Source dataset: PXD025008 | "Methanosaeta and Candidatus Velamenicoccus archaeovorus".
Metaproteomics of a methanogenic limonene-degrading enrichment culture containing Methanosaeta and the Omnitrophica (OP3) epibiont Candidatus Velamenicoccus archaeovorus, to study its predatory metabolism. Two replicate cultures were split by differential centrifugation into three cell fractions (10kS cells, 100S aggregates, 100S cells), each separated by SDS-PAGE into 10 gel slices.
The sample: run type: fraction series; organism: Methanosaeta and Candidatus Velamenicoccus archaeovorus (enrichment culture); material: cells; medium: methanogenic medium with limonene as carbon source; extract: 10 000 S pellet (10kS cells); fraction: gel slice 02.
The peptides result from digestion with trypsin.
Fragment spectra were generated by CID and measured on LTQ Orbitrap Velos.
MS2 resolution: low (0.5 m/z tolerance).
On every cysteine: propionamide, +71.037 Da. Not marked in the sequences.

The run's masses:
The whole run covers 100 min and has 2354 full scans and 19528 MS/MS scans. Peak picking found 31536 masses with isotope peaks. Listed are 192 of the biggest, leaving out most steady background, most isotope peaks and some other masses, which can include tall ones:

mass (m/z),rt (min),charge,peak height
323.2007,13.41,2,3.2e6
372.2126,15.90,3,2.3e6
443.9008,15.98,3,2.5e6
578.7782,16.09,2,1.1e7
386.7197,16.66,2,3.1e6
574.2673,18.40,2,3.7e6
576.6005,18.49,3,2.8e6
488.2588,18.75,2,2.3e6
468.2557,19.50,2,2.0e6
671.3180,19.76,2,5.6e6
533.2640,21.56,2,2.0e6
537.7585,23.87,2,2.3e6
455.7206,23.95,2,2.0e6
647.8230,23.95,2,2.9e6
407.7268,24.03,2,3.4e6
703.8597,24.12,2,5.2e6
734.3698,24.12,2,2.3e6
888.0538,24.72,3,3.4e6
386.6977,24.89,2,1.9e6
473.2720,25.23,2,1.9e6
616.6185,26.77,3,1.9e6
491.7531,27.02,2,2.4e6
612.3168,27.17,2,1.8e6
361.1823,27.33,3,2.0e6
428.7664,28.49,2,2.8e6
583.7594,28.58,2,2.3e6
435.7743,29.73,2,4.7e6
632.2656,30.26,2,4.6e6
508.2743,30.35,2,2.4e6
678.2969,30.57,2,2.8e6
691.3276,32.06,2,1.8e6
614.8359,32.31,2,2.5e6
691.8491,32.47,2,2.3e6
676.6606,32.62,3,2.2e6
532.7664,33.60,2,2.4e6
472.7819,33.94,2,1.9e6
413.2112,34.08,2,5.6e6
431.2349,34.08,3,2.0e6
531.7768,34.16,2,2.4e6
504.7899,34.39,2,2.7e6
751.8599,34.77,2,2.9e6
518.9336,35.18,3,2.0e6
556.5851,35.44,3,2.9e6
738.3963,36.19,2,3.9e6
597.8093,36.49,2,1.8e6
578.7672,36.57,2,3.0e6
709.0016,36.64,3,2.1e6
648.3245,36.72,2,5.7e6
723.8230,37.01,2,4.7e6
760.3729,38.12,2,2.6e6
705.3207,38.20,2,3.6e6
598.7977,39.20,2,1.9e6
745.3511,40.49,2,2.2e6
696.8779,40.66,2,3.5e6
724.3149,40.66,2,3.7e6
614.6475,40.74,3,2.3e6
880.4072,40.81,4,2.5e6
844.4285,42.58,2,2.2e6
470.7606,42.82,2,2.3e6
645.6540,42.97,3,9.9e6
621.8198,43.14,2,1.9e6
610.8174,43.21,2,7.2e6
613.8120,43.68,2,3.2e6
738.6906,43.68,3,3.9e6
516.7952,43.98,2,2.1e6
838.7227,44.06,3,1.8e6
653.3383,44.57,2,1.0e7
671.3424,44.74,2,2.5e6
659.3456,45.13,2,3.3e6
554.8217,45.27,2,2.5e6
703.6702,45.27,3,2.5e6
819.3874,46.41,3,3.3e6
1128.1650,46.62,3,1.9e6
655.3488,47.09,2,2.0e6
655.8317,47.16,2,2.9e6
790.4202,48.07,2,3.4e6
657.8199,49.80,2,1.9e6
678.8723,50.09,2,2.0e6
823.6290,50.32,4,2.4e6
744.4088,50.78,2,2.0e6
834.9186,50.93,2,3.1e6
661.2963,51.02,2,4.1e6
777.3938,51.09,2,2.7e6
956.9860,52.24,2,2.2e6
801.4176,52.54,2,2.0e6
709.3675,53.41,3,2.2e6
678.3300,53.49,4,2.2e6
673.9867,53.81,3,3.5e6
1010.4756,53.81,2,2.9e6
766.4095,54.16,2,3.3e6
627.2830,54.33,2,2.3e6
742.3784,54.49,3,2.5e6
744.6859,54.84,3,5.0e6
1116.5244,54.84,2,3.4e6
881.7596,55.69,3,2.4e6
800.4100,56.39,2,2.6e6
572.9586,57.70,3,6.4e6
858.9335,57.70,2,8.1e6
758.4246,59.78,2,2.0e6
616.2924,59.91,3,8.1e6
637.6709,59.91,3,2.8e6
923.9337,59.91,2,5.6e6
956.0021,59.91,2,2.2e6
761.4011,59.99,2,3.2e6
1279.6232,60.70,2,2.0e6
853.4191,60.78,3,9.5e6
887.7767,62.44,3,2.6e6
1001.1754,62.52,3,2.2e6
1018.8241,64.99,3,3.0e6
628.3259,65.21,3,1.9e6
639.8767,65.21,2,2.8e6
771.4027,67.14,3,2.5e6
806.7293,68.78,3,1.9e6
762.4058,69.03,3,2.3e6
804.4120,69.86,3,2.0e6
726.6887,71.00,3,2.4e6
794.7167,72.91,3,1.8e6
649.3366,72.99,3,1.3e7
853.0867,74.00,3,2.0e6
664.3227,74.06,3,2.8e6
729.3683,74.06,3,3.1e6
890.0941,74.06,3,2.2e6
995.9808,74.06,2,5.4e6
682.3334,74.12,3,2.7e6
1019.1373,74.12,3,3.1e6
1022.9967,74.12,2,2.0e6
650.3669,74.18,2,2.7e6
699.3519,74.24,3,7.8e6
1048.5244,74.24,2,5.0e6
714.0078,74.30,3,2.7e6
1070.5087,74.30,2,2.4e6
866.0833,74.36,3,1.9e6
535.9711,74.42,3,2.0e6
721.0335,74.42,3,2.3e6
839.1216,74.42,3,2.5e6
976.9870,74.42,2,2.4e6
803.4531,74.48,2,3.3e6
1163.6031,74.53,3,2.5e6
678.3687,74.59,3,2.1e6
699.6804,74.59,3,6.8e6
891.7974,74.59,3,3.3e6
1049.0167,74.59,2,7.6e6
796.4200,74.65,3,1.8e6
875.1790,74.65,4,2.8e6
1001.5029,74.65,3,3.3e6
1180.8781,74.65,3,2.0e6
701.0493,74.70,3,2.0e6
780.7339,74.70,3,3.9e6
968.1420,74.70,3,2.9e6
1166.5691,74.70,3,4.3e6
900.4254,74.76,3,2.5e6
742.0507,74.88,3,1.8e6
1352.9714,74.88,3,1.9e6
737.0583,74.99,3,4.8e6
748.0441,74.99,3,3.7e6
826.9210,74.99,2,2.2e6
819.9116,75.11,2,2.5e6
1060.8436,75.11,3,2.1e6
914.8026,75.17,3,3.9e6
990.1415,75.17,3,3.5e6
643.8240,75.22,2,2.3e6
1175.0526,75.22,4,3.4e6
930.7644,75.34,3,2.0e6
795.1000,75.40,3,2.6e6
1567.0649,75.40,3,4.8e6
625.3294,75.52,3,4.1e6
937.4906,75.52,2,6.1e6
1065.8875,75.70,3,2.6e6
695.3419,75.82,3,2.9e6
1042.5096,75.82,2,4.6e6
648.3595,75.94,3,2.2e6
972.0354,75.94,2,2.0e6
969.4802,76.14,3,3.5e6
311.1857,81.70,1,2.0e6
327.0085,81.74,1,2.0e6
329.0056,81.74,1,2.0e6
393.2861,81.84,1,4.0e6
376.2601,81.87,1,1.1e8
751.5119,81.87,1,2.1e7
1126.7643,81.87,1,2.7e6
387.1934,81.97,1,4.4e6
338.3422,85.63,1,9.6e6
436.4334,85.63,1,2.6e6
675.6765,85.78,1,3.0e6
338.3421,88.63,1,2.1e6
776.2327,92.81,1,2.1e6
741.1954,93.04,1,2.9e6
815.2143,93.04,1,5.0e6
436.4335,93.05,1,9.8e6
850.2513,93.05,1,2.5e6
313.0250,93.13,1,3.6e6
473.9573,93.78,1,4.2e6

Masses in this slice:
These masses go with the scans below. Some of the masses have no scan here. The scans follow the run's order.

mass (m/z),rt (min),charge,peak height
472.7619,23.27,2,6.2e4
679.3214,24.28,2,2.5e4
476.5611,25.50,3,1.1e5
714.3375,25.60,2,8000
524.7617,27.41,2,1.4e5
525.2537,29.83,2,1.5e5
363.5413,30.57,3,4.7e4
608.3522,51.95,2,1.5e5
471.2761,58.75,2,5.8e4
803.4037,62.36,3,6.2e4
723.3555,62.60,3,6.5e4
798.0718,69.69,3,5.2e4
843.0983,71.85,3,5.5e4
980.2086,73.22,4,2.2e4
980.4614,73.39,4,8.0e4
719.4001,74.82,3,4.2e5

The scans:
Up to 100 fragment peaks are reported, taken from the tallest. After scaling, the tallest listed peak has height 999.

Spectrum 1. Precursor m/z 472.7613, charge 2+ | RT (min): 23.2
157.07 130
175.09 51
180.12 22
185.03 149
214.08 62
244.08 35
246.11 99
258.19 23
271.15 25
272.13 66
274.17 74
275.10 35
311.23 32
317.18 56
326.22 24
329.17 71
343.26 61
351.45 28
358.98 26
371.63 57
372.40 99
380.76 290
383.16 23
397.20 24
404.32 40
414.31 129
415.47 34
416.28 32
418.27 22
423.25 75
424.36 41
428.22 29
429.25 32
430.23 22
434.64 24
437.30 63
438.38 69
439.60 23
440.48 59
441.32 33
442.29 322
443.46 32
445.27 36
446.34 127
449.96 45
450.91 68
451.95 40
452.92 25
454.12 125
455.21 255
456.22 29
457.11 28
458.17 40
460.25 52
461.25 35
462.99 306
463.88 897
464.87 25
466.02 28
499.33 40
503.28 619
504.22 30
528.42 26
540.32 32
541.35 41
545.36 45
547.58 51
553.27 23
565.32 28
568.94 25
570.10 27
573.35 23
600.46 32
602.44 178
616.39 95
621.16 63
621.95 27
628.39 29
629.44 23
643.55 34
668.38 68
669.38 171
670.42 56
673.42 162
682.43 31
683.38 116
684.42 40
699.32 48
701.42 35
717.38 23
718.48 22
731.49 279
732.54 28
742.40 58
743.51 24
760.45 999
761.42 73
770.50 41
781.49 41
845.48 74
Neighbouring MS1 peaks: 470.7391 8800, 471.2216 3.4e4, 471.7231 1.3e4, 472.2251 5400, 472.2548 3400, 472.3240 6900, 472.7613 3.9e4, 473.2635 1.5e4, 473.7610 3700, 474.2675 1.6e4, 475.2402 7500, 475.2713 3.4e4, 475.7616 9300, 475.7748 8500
Peak annotations: y1 +R at 175.09, y2 +A at 246.11, y3 +A at 317.18, y4 +E at 446.34, y5 +G at 503.28, y6 +L at 616.39, y7 +G at 673.42, y8 +S at 760.45, y8++ at 380.76, b2 +AI at 185.03, b3 +S at 272.13, b4 +G at 329.17, b5 +L at 442.29, b6 +G at 499.33, b7 +E at 628.39, b8 +A at 699.32, b9 +A at 770.50, y4-NH3 at 429.25, b4-H2O at 311.23, a5 at 414.31, a2 or y1-H2O at 157.07, precursor-H2O++ at 463.88, b5 13C at 443.46, y5 13C at 504.22, y8 13C at 761.42
First choice: AISGLGEAAR - confident, 99%

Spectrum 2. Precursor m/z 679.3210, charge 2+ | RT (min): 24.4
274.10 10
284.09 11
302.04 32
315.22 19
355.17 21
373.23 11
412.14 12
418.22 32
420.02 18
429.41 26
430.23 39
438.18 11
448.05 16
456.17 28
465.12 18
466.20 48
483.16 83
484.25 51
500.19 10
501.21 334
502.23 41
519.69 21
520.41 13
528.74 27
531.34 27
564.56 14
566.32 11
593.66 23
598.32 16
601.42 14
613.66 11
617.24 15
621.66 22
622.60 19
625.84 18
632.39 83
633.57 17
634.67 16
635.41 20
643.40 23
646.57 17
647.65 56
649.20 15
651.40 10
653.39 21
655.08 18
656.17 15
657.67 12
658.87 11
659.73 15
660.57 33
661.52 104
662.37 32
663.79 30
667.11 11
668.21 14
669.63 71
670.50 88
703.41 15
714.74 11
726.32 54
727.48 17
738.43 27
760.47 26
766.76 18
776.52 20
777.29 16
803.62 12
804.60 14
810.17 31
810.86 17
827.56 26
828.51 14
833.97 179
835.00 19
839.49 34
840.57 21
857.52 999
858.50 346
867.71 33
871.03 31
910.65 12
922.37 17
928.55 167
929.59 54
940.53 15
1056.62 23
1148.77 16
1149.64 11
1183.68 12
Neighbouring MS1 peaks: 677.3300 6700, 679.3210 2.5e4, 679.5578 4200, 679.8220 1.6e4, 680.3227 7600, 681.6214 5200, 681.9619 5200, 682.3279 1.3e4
Peak annotations: y3 +NER at 418.22, y4 +L at 531.34, y5 +T at 632.39, y7 +GA at 760.47, y8 +P at 857.52, y8++ at 429.41, y9 +A at 928.55, y10 +Q at 1056.62, b3 +DGE at 302.04, b4 +Q at 430.23, b5 +A at 501.21, b8 +PGA at 726.32, y8-H2O at 839.49, b5-H2O at 483.16, precursor-H2O++ at 670.50, b5 13C at 502.23, y5 13C at 633.57, b8 13C at 727.48, y8-H2O 13C at 840.57, y8 13C at 858.50, y9 13C at 929.59
First choice: DGEQAPGATLNER - confident, 99%

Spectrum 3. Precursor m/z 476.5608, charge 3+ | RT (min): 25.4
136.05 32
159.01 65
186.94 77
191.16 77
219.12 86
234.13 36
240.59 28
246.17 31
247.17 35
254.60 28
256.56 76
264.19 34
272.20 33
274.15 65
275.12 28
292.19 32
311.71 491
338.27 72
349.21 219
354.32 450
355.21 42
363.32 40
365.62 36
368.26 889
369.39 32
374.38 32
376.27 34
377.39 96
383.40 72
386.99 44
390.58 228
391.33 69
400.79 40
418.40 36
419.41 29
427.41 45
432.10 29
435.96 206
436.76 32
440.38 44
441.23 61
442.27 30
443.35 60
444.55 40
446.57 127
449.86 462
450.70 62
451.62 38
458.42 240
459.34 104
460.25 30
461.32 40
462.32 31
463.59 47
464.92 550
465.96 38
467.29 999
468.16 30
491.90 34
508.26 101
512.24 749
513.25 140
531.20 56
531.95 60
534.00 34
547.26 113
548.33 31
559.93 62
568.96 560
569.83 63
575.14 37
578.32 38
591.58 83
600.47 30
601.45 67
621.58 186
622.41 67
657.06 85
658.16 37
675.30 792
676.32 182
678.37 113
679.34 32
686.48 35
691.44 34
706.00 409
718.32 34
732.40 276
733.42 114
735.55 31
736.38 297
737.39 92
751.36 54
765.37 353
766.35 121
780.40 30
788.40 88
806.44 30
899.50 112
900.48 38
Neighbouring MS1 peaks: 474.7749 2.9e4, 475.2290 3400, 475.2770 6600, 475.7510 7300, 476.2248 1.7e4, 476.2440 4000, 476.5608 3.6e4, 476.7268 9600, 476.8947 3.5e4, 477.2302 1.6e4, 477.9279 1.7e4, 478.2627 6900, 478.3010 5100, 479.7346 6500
Peak annotations: y3 +SSR at 349.21, y4 +Y at 512.24, y5 +Y at 675.30, y6 +I at 788.40, y9++ +PHN at 568.96, b2 +QY at 292.19, b6++ at 377.39, b4-H2O at 508.26, b5-H2O++ at 311.71, b6-H2O++ at 368.26, b7-H2O++ at 449.86, immonium Y at 136.05, y4 13C at 513.25, y5 13C at 676.32
First choice: QYPHNIYYSSR - confident, 98%

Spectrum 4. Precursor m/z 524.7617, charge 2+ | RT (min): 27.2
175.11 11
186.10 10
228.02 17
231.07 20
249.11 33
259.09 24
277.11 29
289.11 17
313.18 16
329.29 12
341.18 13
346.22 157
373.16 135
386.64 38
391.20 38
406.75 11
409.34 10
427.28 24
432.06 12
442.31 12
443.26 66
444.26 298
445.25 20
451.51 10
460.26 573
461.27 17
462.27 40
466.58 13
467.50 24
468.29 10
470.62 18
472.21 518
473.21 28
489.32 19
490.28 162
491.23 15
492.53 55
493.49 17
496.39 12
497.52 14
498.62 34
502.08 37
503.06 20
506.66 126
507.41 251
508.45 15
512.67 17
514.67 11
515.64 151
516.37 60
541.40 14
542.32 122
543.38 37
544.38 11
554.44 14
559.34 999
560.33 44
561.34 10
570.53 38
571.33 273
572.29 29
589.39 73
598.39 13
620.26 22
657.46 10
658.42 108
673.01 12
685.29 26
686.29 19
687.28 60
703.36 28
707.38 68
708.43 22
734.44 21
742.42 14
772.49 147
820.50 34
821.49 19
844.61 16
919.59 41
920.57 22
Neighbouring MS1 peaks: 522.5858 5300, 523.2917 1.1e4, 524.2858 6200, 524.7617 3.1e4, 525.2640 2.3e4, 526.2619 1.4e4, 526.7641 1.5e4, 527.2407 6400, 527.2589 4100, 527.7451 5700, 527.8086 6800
Peak annotations: y3 +GNR at 346.22, y4 +N at 460.26, y5 +V at 559.34, y6 +V at 658.42, y7 +N at 772.49, y8 +F at 919.59, b2 +EF at 277.11, b3 +N at 391.20, b4 +V at 490.28, b5 +V at 589.39, b6 +N at 703.36, y4-NH3 at 443.26, y5-NH3 at 542.32, b2-H2O at 259.09, b3-H2O at 373.16, b4-H2O at 472.21, b5-H2O at 571.33, b6-H2O at 685.29, a2 at 249.11, a4 at 462.27, precursor-H2O++ at 515.64, y4 13C at 461.27, b4 13C at 491.23, y5-NH3 13C at 543.38, y5 13C at 560.33, y8 13C at 920.57
First choice: EFNVVNGNR - confident, 99%

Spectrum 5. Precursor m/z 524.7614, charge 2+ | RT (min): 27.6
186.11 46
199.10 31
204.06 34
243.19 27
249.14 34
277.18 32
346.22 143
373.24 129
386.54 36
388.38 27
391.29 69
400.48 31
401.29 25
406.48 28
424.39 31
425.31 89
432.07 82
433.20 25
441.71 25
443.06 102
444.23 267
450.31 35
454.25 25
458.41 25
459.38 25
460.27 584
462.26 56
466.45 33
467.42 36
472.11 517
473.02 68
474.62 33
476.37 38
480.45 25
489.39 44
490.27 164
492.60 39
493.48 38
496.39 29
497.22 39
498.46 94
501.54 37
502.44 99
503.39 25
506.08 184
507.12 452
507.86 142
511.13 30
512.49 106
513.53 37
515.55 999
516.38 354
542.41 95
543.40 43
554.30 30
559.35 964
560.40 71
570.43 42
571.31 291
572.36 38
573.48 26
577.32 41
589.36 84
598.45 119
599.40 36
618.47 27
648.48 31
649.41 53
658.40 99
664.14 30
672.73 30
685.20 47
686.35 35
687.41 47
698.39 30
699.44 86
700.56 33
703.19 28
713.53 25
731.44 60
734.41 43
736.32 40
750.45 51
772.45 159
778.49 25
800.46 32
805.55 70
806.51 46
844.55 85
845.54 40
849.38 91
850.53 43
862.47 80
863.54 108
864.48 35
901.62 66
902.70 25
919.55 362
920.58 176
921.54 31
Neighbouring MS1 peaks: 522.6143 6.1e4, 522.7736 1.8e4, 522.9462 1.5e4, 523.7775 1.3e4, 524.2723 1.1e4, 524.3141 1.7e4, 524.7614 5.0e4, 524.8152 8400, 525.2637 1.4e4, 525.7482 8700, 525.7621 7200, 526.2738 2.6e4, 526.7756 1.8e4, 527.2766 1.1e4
Same precursor as scan 4 and at about the same time. Recurring here: that scan's b4, b5, y3, y4, y5, y6, y7 and y8.
Peak annotations: y3 +GNR at 346.22, y4 +N at 460.27, y5 +V at 559.35, y6 +V at 658.40, y7 +N at 772.45, y8 +F at 919.55, b2 +EF at 277.18, b3 +N at 391.29, b4 +V at 490.27, b5 +V at 589.36, y5-NH3 at 542.41, b3-H2O at 373.24, b5-H2O at 571.31, a2 at 249.14, precursor-H2O++ at 515.55, y5-NH3 13C at 543.40, y5 13C at 560.40, y8 13C at 920.58
First choice: EFNVVNGNR - confident, 99%

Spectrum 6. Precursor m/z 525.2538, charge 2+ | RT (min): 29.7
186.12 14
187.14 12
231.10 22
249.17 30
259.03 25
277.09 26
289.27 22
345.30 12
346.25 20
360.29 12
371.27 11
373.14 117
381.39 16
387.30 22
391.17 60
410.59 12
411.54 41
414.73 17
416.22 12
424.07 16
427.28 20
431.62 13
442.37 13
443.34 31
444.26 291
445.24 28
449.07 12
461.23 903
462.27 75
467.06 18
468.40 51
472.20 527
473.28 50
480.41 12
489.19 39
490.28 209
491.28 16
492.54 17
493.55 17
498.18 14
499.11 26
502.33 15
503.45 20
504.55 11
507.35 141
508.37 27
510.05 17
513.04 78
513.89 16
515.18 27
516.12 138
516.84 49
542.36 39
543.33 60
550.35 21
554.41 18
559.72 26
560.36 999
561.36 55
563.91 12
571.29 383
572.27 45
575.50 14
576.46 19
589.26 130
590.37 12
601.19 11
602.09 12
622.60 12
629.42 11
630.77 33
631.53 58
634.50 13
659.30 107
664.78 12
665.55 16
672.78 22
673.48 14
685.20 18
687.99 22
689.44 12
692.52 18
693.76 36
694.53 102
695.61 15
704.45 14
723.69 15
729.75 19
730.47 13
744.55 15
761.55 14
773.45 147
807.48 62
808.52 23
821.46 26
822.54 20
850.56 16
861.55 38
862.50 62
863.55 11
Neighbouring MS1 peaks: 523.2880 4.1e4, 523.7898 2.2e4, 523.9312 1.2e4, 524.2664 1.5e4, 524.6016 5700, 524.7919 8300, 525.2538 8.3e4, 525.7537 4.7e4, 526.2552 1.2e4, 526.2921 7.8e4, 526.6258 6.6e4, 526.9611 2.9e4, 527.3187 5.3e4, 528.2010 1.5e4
Compared with scan 4, this peptide measures about 0.98 Da heavier. Recurring here: scan 4's b2, b3, b4 and b5.
Peak annotations: y2 +NR at 289.27, y4 +N[+0.9840]G at 461.23, y4++ at 231.10, y5 +V at 560.36, y6 +V at 659.30, y7 +N at 773.45, y7++ at 387.30, b2 +EF at 277.09, b3 +N at 391.17, b4 +V at 490.28, b5 +V at 589.26, y4-NH3 at 444.26, y5-NH3 at 543.33, b2-H2O at 259.03, b3-H2O at 373.14, b4-H2O at 472.20, b5-H2O at 571.29, a2 at 249.17, precursor-H2O++ at 516.12, y4-NH3 13C at 445.24, b4 13C at 491.28, b5 13C at 590.37
First choice: EFNVVN[+0.9840]GNR - confident, 98%

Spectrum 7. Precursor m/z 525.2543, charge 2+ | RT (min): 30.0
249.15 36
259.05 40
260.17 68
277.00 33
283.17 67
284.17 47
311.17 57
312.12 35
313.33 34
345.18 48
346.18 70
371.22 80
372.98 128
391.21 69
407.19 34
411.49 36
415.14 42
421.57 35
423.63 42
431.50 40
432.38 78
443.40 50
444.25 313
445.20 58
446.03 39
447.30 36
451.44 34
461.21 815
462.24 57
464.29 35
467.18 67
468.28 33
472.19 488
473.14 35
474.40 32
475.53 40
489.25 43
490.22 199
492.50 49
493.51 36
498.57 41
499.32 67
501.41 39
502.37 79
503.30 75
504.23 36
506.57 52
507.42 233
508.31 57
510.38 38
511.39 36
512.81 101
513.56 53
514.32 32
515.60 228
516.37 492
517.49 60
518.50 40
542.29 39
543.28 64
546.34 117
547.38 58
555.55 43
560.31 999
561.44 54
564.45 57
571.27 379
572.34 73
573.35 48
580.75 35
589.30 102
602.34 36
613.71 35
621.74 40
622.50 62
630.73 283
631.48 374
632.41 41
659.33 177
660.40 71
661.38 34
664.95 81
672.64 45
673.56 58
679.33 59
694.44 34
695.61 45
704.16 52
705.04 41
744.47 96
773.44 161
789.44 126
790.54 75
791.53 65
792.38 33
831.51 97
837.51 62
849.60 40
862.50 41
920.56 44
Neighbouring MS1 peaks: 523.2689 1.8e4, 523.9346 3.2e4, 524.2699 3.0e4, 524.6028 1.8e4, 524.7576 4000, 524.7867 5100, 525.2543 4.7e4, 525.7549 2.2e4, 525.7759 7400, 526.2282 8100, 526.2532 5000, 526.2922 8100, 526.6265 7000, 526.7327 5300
The same precursor as scan 6 and at about the same time. Shared peaks include scan 6's b3, b4, b5, y4, y5, y6 and y7.
Peak annotations: y3 +GNR at 346.18, y4 +N[+0.9840] at 461.21, y5 +V at 560.31, y6 +V at 659.33, y7 +N at 773.44, b3 +EFN at 391.21, b4 +V at 490.22, b5 +V at 589.30, y5-NH3 at 543.28, b4-H2O at 472.19, b5-H2O at 571.27, a2 at 249.15, precursor-H2O++ at 516.37, y5 13C at 561.44, y6 13C at 660.40
First choice: EFNVVN[+0.9840]GNR - confident, 98%

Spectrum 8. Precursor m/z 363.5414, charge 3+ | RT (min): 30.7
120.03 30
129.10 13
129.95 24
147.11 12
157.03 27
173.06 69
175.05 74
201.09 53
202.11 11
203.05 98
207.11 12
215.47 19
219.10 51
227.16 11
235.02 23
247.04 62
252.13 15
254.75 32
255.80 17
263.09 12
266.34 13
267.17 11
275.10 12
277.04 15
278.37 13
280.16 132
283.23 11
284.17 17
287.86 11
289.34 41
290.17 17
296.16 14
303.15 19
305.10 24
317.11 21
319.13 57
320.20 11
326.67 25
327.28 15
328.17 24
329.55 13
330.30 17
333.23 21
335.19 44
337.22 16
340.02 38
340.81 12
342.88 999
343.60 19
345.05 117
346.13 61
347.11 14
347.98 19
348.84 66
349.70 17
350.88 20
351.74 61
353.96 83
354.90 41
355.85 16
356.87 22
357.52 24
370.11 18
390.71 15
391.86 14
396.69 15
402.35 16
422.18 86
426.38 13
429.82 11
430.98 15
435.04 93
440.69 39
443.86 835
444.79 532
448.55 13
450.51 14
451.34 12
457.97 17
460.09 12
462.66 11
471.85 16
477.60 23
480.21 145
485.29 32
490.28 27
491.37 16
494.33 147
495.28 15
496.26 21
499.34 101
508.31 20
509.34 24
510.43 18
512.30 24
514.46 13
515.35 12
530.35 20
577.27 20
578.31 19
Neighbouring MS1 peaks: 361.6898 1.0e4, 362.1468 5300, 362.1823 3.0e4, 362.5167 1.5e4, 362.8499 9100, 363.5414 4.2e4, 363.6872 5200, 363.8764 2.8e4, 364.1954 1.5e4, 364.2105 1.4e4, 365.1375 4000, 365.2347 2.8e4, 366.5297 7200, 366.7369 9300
Peak annotations: y8++ at 443.86, y9++ +T at 494.33, b2 +TT at 203.05, y8-H2O++ at 435.04, immonium F at 120.03
First choice: TTFSHLAALK - possible, 55%

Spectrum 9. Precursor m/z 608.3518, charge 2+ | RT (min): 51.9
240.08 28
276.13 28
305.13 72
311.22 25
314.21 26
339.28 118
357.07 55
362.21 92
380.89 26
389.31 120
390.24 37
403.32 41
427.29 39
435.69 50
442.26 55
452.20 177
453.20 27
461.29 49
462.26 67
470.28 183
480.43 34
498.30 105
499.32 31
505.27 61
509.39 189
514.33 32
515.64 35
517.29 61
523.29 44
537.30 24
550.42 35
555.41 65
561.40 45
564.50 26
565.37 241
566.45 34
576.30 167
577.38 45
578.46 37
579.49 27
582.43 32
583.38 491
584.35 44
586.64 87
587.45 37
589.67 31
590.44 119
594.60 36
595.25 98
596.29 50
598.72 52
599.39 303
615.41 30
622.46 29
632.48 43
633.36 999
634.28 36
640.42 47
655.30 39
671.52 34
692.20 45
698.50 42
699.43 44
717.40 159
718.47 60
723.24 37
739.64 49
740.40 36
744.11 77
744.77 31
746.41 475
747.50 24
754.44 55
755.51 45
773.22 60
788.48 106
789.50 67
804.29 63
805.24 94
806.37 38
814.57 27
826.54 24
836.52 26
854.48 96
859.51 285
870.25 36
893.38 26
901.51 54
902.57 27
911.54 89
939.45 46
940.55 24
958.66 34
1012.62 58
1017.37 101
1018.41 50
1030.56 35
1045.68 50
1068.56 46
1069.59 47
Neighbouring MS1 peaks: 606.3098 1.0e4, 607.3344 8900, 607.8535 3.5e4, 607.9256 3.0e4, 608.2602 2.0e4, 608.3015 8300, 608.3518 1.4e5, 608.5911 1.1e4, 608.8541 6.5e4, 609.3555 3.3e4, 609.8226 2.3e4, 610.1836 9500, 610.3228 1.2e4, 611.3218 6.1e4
Peak annotations: y3 +TGK at 305.13, y4 +G at 362.21, y5 +V at 461.29, y6 +D at 576.30, y7 +G at 633.36, y8 +L at 746.41, y9 +I at 859.51, y11 +SV at 1045.68, b5 at 470.28, b6 +L at 583.38, b7 +G at 640.42, b9 +DV at 854.48, b10 +G at 911.54, b11 +T at 1012.62, b12 +G at 1069.59, b3-H2O at 240.08, b4-H2O at 339.28, b5-H2O at 452.20, b6-H2O at 565.37, b7-H2O at 622.46, b9-H2O at 836.52, a5 at 442.26, precursor-H2O++ at 599.39, b5-H2O 13C at 453.20, b6-H2O 13C at 566.45, y6 13C at 577.38, b6 13C at 584.35, y7 13C at 634.28, y8 13C at 747.50
First choice: GLSVILGDVGTGK - confident, 99%

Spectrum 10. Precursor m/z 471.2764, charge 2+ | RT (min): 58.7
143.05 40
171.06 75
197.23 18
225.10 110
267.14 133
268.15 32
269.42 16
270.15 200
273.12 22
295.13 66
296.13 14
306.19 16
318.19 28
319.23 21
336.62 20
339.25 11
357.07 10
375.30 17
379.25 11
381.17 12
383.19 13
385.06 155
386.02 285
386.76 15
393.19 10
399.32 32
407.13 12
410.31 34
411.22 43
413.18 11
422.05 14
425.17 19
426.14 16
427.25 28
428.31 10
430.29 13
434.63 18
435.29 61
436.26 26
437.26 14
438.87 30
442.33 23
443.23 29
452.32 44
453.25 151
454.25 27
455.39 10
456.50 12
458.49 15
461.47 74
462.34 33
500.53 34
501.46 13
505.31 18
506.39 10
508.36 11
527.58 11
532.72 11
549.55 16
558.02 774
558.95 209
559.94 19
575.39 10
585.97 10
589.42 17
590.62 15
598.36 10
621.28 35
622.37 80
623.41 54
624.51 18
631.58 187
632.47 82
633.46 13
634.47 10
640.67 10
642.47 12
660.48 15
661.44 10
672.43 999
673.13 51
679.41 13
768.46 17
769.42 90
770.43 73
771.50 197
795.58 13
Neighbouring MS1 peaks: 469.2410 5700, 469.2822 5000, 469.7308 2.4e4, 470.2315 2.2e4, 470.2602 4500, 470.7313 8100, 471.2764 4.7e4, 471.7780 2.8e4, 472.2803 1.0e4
Peak annotations: no ion series assigned
First choice: unknown

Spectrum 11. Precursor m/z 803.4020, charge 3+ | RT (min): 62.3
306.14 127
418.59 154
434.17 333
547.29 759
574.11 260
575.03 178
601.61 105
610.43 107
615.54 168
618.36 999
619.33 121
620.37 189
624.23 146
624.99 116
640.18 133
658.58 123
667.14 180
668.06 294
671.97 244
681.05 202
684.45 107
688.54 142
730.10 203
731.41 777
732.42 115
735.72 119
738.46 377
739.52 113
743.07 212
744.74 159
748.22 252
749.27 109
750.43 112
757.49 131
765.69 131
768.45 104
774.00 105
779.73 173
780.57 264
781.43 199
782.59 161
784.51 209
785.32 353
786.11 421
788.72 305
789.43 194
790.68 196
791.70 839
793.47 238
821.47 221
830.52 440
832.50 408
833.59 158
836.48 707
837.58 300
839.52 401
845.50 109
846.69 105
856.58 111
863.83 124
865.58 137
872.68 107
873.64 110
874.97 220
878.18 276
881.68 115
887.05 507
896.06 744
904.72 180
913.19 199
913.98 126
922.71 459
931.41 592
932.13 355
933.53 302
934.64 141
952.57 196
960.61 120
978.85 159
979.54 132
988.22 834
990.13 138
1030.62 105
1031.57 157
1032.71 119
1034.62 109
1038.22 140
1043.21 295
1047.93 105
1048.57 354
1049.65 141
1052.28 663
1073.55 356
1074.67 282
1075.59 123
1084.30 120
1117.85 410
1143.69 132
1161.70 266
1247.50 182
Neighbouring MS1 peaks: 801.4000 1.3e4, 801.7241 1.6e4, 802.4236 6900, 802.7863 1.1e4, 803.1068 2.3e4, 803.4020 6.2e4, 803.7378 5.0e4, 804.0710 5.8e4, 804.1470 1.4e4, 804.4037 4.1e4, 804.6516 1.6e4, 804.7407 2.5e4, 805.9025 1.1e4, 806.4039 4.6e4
Peak annotations: y2 +MR at 306.14, y3 +Q at 434.17, y4 +L at 547.29, y5 +A at 618.36, y7 +TL at 832.50, y8 +T at 933.53, y9 +D at 1048.57, y10 +L at 1161.70, y12++ +DV at 688.54, b11 at 1247.50, b11++ at 624.23, b12++ +L at 681.05, b13++ +D at 738.46, b17++ at 931.41, b18++ +L at 988.22, b19++ +Q at 1052.28, b20++ +M at 1117.85, y9-NH3 at 1031.57, y6 or b6 at 731.41, b14++ or y14++ at 788.72, b15-H2O++ or y15-H2O++ at 830.52, b15++ or y15++ at 839.52, b16++ or y16++ at 896.06, y5 13C at 619.33, y7 13C at 833.59, y8 13C at 934.64, y9-NH3 13C at 1032.71, y9 13C at 1049.65
First choice: YIHM[+15.9949]GLTSNDVLDTTLALQMR - confident, 99%

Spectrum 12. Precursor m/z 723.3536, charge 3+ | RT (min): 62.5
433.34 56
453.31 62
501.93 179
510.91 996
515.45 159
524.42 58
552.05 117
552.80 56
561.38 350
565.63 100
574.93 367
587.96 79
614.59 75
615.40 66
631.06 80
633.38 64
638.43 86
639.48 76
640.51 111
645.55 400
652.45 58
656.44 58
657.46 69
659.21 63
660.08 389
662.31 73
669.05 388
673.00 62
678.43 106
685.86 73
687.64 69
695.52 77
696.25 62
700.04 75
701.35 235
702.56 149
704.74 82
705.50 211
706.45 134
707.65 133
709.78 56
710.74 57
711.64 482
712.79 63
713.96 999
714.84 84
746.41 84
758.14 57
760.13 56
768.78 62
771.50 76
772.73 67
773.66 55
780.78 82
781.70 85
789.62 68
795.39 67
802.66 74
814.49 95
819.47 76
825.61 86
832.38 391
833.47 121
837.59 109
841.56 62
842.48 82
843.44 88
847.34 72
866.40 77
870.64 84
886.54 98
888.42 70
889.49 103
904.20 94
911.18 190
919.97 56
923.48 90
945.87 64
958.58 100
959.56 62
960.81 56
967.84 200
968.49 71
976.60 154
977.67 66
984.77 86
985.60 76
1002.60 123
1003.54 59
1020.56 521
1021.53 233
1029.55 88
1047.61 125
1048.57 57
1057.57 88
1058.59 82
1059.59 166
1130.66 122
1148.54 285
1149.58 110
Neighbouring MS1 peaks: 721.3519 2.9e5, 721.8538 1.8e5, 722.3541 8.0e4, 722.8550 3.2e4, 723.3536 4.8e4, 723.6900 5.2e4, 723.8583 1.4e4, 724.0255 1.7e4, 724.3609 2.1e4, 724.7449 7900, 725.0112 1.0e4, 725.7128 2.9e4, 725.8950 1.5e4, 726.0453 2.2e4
Peak annotations: y4 at 433.34, y5 +Q at 561.38, y6 +T at 662.31, y8 +FG at 866.40, y9 +G at 923.48, y10 +P at 1020.56, y10++ at 510.91, y13++ +SAT at 640.51, y14++ +G at 669.05, y18++ at 919.97, b7 at 832.38, b8 +G at 889.49, b10 +SA at 1047.61, b11 +T at 1148.54, b11++ at 574.93, b18++ at 904.20, b7-H2O at 814.49, b9-H2O at 958.58, b6-H2O or y7-H2O at 701.35, b9 or y19++ at 976.60, b20-H2O++ or y10-H2O at 1002.60, b7 13C at 833.47, b9-H2O 13C at 959.56, y10 13C at 1021.53, b10 13C at 1048.57, b11 13C at 1149.58
First choice: SEIM[+15.9949]ELLGSATPGFGTQAQSK - confident, 99%

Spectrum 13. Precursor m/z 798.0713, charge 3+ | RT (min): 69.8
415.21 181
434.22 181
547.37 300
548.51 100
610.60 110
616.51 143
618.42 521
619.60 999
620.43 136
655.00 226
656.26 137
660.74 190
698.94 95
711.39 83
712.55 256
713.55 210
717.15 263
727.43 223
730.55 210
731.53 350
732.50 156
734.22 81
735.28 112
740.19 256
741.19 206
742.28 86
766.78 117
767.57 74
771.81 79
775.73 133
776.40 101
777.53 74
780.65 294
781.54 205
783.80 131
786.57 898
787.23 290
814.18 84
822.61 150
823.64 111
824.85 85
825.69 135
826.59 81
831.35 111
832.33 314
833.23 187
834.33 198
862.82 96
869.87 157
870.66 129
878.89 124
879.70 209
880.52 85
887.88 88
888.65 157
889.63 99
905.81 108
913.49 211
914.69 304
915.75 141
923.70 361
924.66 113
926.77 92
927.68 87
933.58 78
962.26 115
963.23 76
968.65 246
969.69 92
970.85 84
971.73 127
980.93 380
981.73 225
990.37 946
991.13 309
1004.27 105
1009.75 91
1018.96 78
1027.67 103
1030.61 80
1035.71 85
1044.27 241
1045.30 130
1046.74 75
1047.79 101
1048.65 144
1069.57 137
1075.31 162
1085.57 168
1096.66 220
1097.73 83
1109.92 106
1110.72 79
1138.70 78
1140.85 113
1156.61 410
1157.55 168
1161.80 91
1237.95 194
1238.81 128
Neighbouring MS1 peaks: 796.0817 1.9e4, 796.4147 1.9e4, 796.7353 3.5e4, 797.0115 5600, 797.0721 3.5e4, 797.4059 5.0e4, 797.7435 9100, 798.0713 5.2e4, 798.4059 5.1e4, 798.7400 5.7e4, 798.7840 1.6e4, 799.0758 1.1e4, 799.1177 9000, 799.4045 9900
Against scan 11, this peptide measures about 15.99 Da lighter. The peaks in common include that scan's y3, y4, y5, y7, y8, y9 and y10. Moved by the same mass, divided by the ion's charge: that scan's b11++ to 616.51, b13++ to 730.55, b17++ to 923.70, b19++ to 1044.27, b20++ to 1109.92.
Peak annotations: y3 +QMR at 434.22, y4 +L at 547.37, y5 +A at 618.42, y6 +L at 731.53, y7 +T at 832.33, y8 +T at 933.58, y9 +D at 1048.65, y10 +L at 1161.80, y18++ at 990.37, b11++ at 616.51, b13++ +LD at 730.55, b17++ at 923.70, b19++ +LQ at 1044.27, b20++ +M at 1109.92, y9-H2O at 1030.61, b14-H2O++ at 771.81, b17-H2O++ at 914.69, y4 13C at 548.51, y6 13C at 732.50, y7 13C at 833.23
First choice: YIHMGLTSNDVLDTTLALQMR - confident, 99%

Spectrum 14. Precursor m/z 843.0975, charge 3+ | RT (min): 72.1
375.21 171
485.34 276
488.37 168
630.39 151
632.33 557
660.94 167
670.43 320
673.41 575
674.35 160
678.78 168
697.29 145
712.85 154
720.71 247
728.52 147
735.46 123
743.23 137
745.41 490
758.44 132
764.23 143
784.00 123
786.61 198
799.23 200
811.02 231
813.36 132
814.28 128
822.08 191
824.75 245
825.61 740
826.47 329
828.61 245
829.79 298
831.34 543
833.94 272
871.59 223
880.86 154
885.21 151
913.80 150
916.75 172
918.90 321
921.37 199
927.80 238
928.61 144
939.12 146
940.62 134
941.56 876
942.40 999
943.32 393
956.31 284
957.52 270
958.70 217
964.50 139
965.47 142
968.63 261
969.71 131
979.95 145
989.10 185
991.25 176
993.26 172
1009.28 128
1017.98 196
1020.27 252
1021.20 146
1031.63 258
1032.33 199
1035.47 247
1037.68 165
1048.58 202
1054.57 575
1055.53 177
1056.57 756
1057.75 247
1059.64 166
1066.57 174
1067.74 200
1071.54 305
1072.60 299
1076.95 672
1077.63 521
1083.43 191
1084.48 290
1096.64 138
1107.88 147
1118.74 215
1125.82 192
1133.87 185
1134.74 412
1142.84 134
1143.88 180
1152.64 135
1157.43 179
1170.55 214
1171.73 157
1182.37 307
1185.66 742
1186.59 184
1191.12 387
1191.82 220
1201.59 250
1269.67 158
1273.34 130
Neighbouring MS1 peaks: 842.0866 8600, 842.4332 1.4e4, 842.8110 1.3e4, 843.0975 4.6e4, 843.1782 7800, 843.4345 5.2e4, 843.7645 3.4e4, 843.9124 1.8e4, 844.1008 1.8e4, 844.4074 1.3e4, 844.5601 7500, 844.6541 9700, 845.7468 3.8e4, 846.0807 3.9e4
Peak annotations: no ion series assigned
First choice: unknown

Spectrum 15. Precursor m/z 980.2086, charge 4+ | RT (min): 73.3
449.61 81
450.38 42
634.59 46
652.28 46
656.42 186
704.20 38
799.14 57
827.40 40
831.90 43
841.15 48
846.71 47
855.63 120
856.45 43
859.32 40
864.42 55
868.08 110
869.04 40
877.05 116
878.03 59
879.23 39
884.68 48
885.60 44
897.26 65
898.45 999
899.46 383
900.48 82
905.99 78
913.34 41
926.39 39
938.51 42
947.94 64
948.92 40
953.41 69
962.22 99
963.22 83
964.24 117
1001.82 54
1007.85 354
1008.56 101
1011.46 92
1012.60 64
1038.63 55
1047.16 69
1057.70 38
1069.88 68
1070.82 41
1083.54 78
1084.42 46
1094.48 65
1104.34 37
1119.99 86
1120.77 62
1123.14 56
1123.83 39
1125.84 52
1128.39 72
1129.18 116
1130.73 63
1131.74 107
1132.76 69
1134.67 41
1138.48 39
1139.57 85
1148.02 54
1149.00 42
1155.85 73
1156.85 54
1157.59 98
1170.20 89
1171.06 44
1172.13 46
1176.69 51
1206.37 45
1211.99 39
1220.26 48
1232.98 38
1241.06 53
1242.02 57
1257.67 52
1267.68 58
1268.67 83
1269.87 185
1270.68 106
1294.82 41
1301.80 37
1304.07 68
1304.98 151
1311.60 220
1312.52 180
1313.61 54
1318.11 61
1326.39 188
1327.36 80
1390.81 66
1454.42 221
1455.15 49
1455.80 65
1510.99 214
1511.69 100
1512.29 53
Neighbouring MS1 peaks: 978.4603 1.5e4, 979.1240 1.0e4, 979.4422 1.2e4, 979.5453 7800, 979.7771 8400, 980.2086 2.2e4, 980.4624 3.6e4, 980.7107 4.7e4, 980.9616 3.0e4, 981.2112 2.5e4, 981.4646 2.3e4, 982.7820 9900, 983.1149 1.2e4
Peak annotations: y7 at 898.45, y9 +QI at 1139.57, y10 +Q at 1267.68, y19++ at 1083.54, y27++ at 1511.69, b12 at 1311.60, b16++ at 877.05, b23++ at 1241.06, b24++ +G at 1269.87, b25++ +I at 1326.39, b28++ +QQI at 1510.99, b12++ or a6 at 656.42, y8 or b9 at 1011.46, y26++ or b27++ at 1454.42, y7 13C at 899.46, b12 13C at 1312.52
First choice: FQVHTAPDDNGEPGTWGPWYGPAGIQQIPYEFTNK - probable, 90%

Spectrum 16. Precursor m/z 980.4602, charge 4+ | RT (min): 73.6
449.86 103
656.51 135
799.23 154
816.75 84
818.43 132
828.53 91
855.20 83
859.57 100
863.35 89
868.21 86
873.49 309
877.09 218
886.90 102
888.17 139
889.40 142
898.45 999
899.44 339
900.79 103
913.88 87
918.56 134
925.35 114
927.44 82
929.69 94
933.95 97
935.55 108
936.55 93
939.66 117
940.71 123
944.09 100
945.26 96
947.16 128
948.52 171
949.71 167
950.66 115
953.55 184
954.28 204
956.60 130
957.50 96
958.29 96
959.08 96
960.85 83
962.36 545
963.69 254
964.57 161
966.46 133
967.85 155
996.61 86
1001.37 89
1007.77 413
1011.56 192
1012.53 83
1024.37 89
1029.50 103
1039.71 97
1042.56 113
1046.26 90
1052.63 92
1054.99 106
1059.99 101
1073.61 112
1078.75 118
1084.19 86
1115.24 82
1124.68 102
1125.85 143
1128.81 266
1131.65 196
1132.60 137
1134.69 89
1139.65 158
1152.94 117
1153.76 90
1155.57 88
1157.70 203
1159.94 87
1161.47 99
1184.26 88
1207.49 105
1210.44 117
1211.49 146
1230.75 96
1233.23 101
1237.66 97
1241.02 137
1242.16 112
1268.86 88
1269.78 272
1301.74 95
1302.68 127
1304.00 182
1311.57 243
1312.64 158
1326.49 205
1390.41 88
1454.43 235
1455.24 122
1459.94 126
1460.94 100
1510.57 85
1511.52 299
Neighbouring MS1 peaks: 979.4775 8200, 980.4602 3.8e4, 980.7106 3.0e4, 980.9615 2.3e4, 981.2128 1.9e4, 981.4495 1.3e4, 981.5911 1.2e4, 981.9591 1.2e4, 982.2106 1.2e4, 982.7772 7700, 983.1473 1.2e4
Peak annotations: y7 at 898.45, y8 +I at 1011.56, y9 +Q at 1139.65, y18++ at 1054.99, b12 at 1311.57, b12++ at 656.51, b16++ at 877.09, b20++ at 1128.81, b23++ +GPA at 1241.02, b24++ +G at 1269.78, b26++ +IQ at 1390.41, y26++ or b27++ at 1454.43, y7 13C at 899.44, y8 13C at 1012.53, b12 13C at 1312.64
First choice: FQVHTAPDDNGEPGTWGPWYGPAGIQQIPYEFTNK selected as M+1 - likely, 80%; else FQVHTAPDDN[+0.9840]GEPGTWGPWYGPAGIQQIPYEFTNK - unlikely, 10%

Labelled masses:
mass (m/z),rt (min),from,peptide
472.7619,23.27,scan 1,AISGLGEAAR
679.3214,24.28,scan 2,DGEQAPGATLNER
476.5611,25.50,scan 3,QYPHNIYYSSR
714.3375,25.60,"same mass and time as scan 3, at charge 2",QYPHNIYYSSR
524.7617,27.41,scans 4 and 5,EFNVVNGNR
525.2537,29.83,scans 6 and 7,EFNVVN[+0.9840]GNR
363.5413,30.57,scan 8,TTFSHLAALK (uncertain)
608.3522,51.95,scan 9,GLSVILGDVGTGK
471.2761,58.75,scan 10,unassigned
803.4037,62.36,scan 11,YIHM[+15.9949]GLTSNDVLDTTLALQMR
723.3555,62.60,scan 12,SEIM[+15.9949]ELLGSATPGFGTQAQSK
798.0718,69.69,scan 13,YIHMGLTSNDVLDTTLALQMR
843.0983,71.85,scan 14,unassigned
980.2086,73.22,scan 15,FQVHTAPDDNGEPGTWGPWYGPAGIQQIPYEFTNK
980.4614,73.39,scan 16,FQVHTAPDDNGEPGTWGPWYGPAGIQQIPYEFTNK selected as M+1 (uncertain)
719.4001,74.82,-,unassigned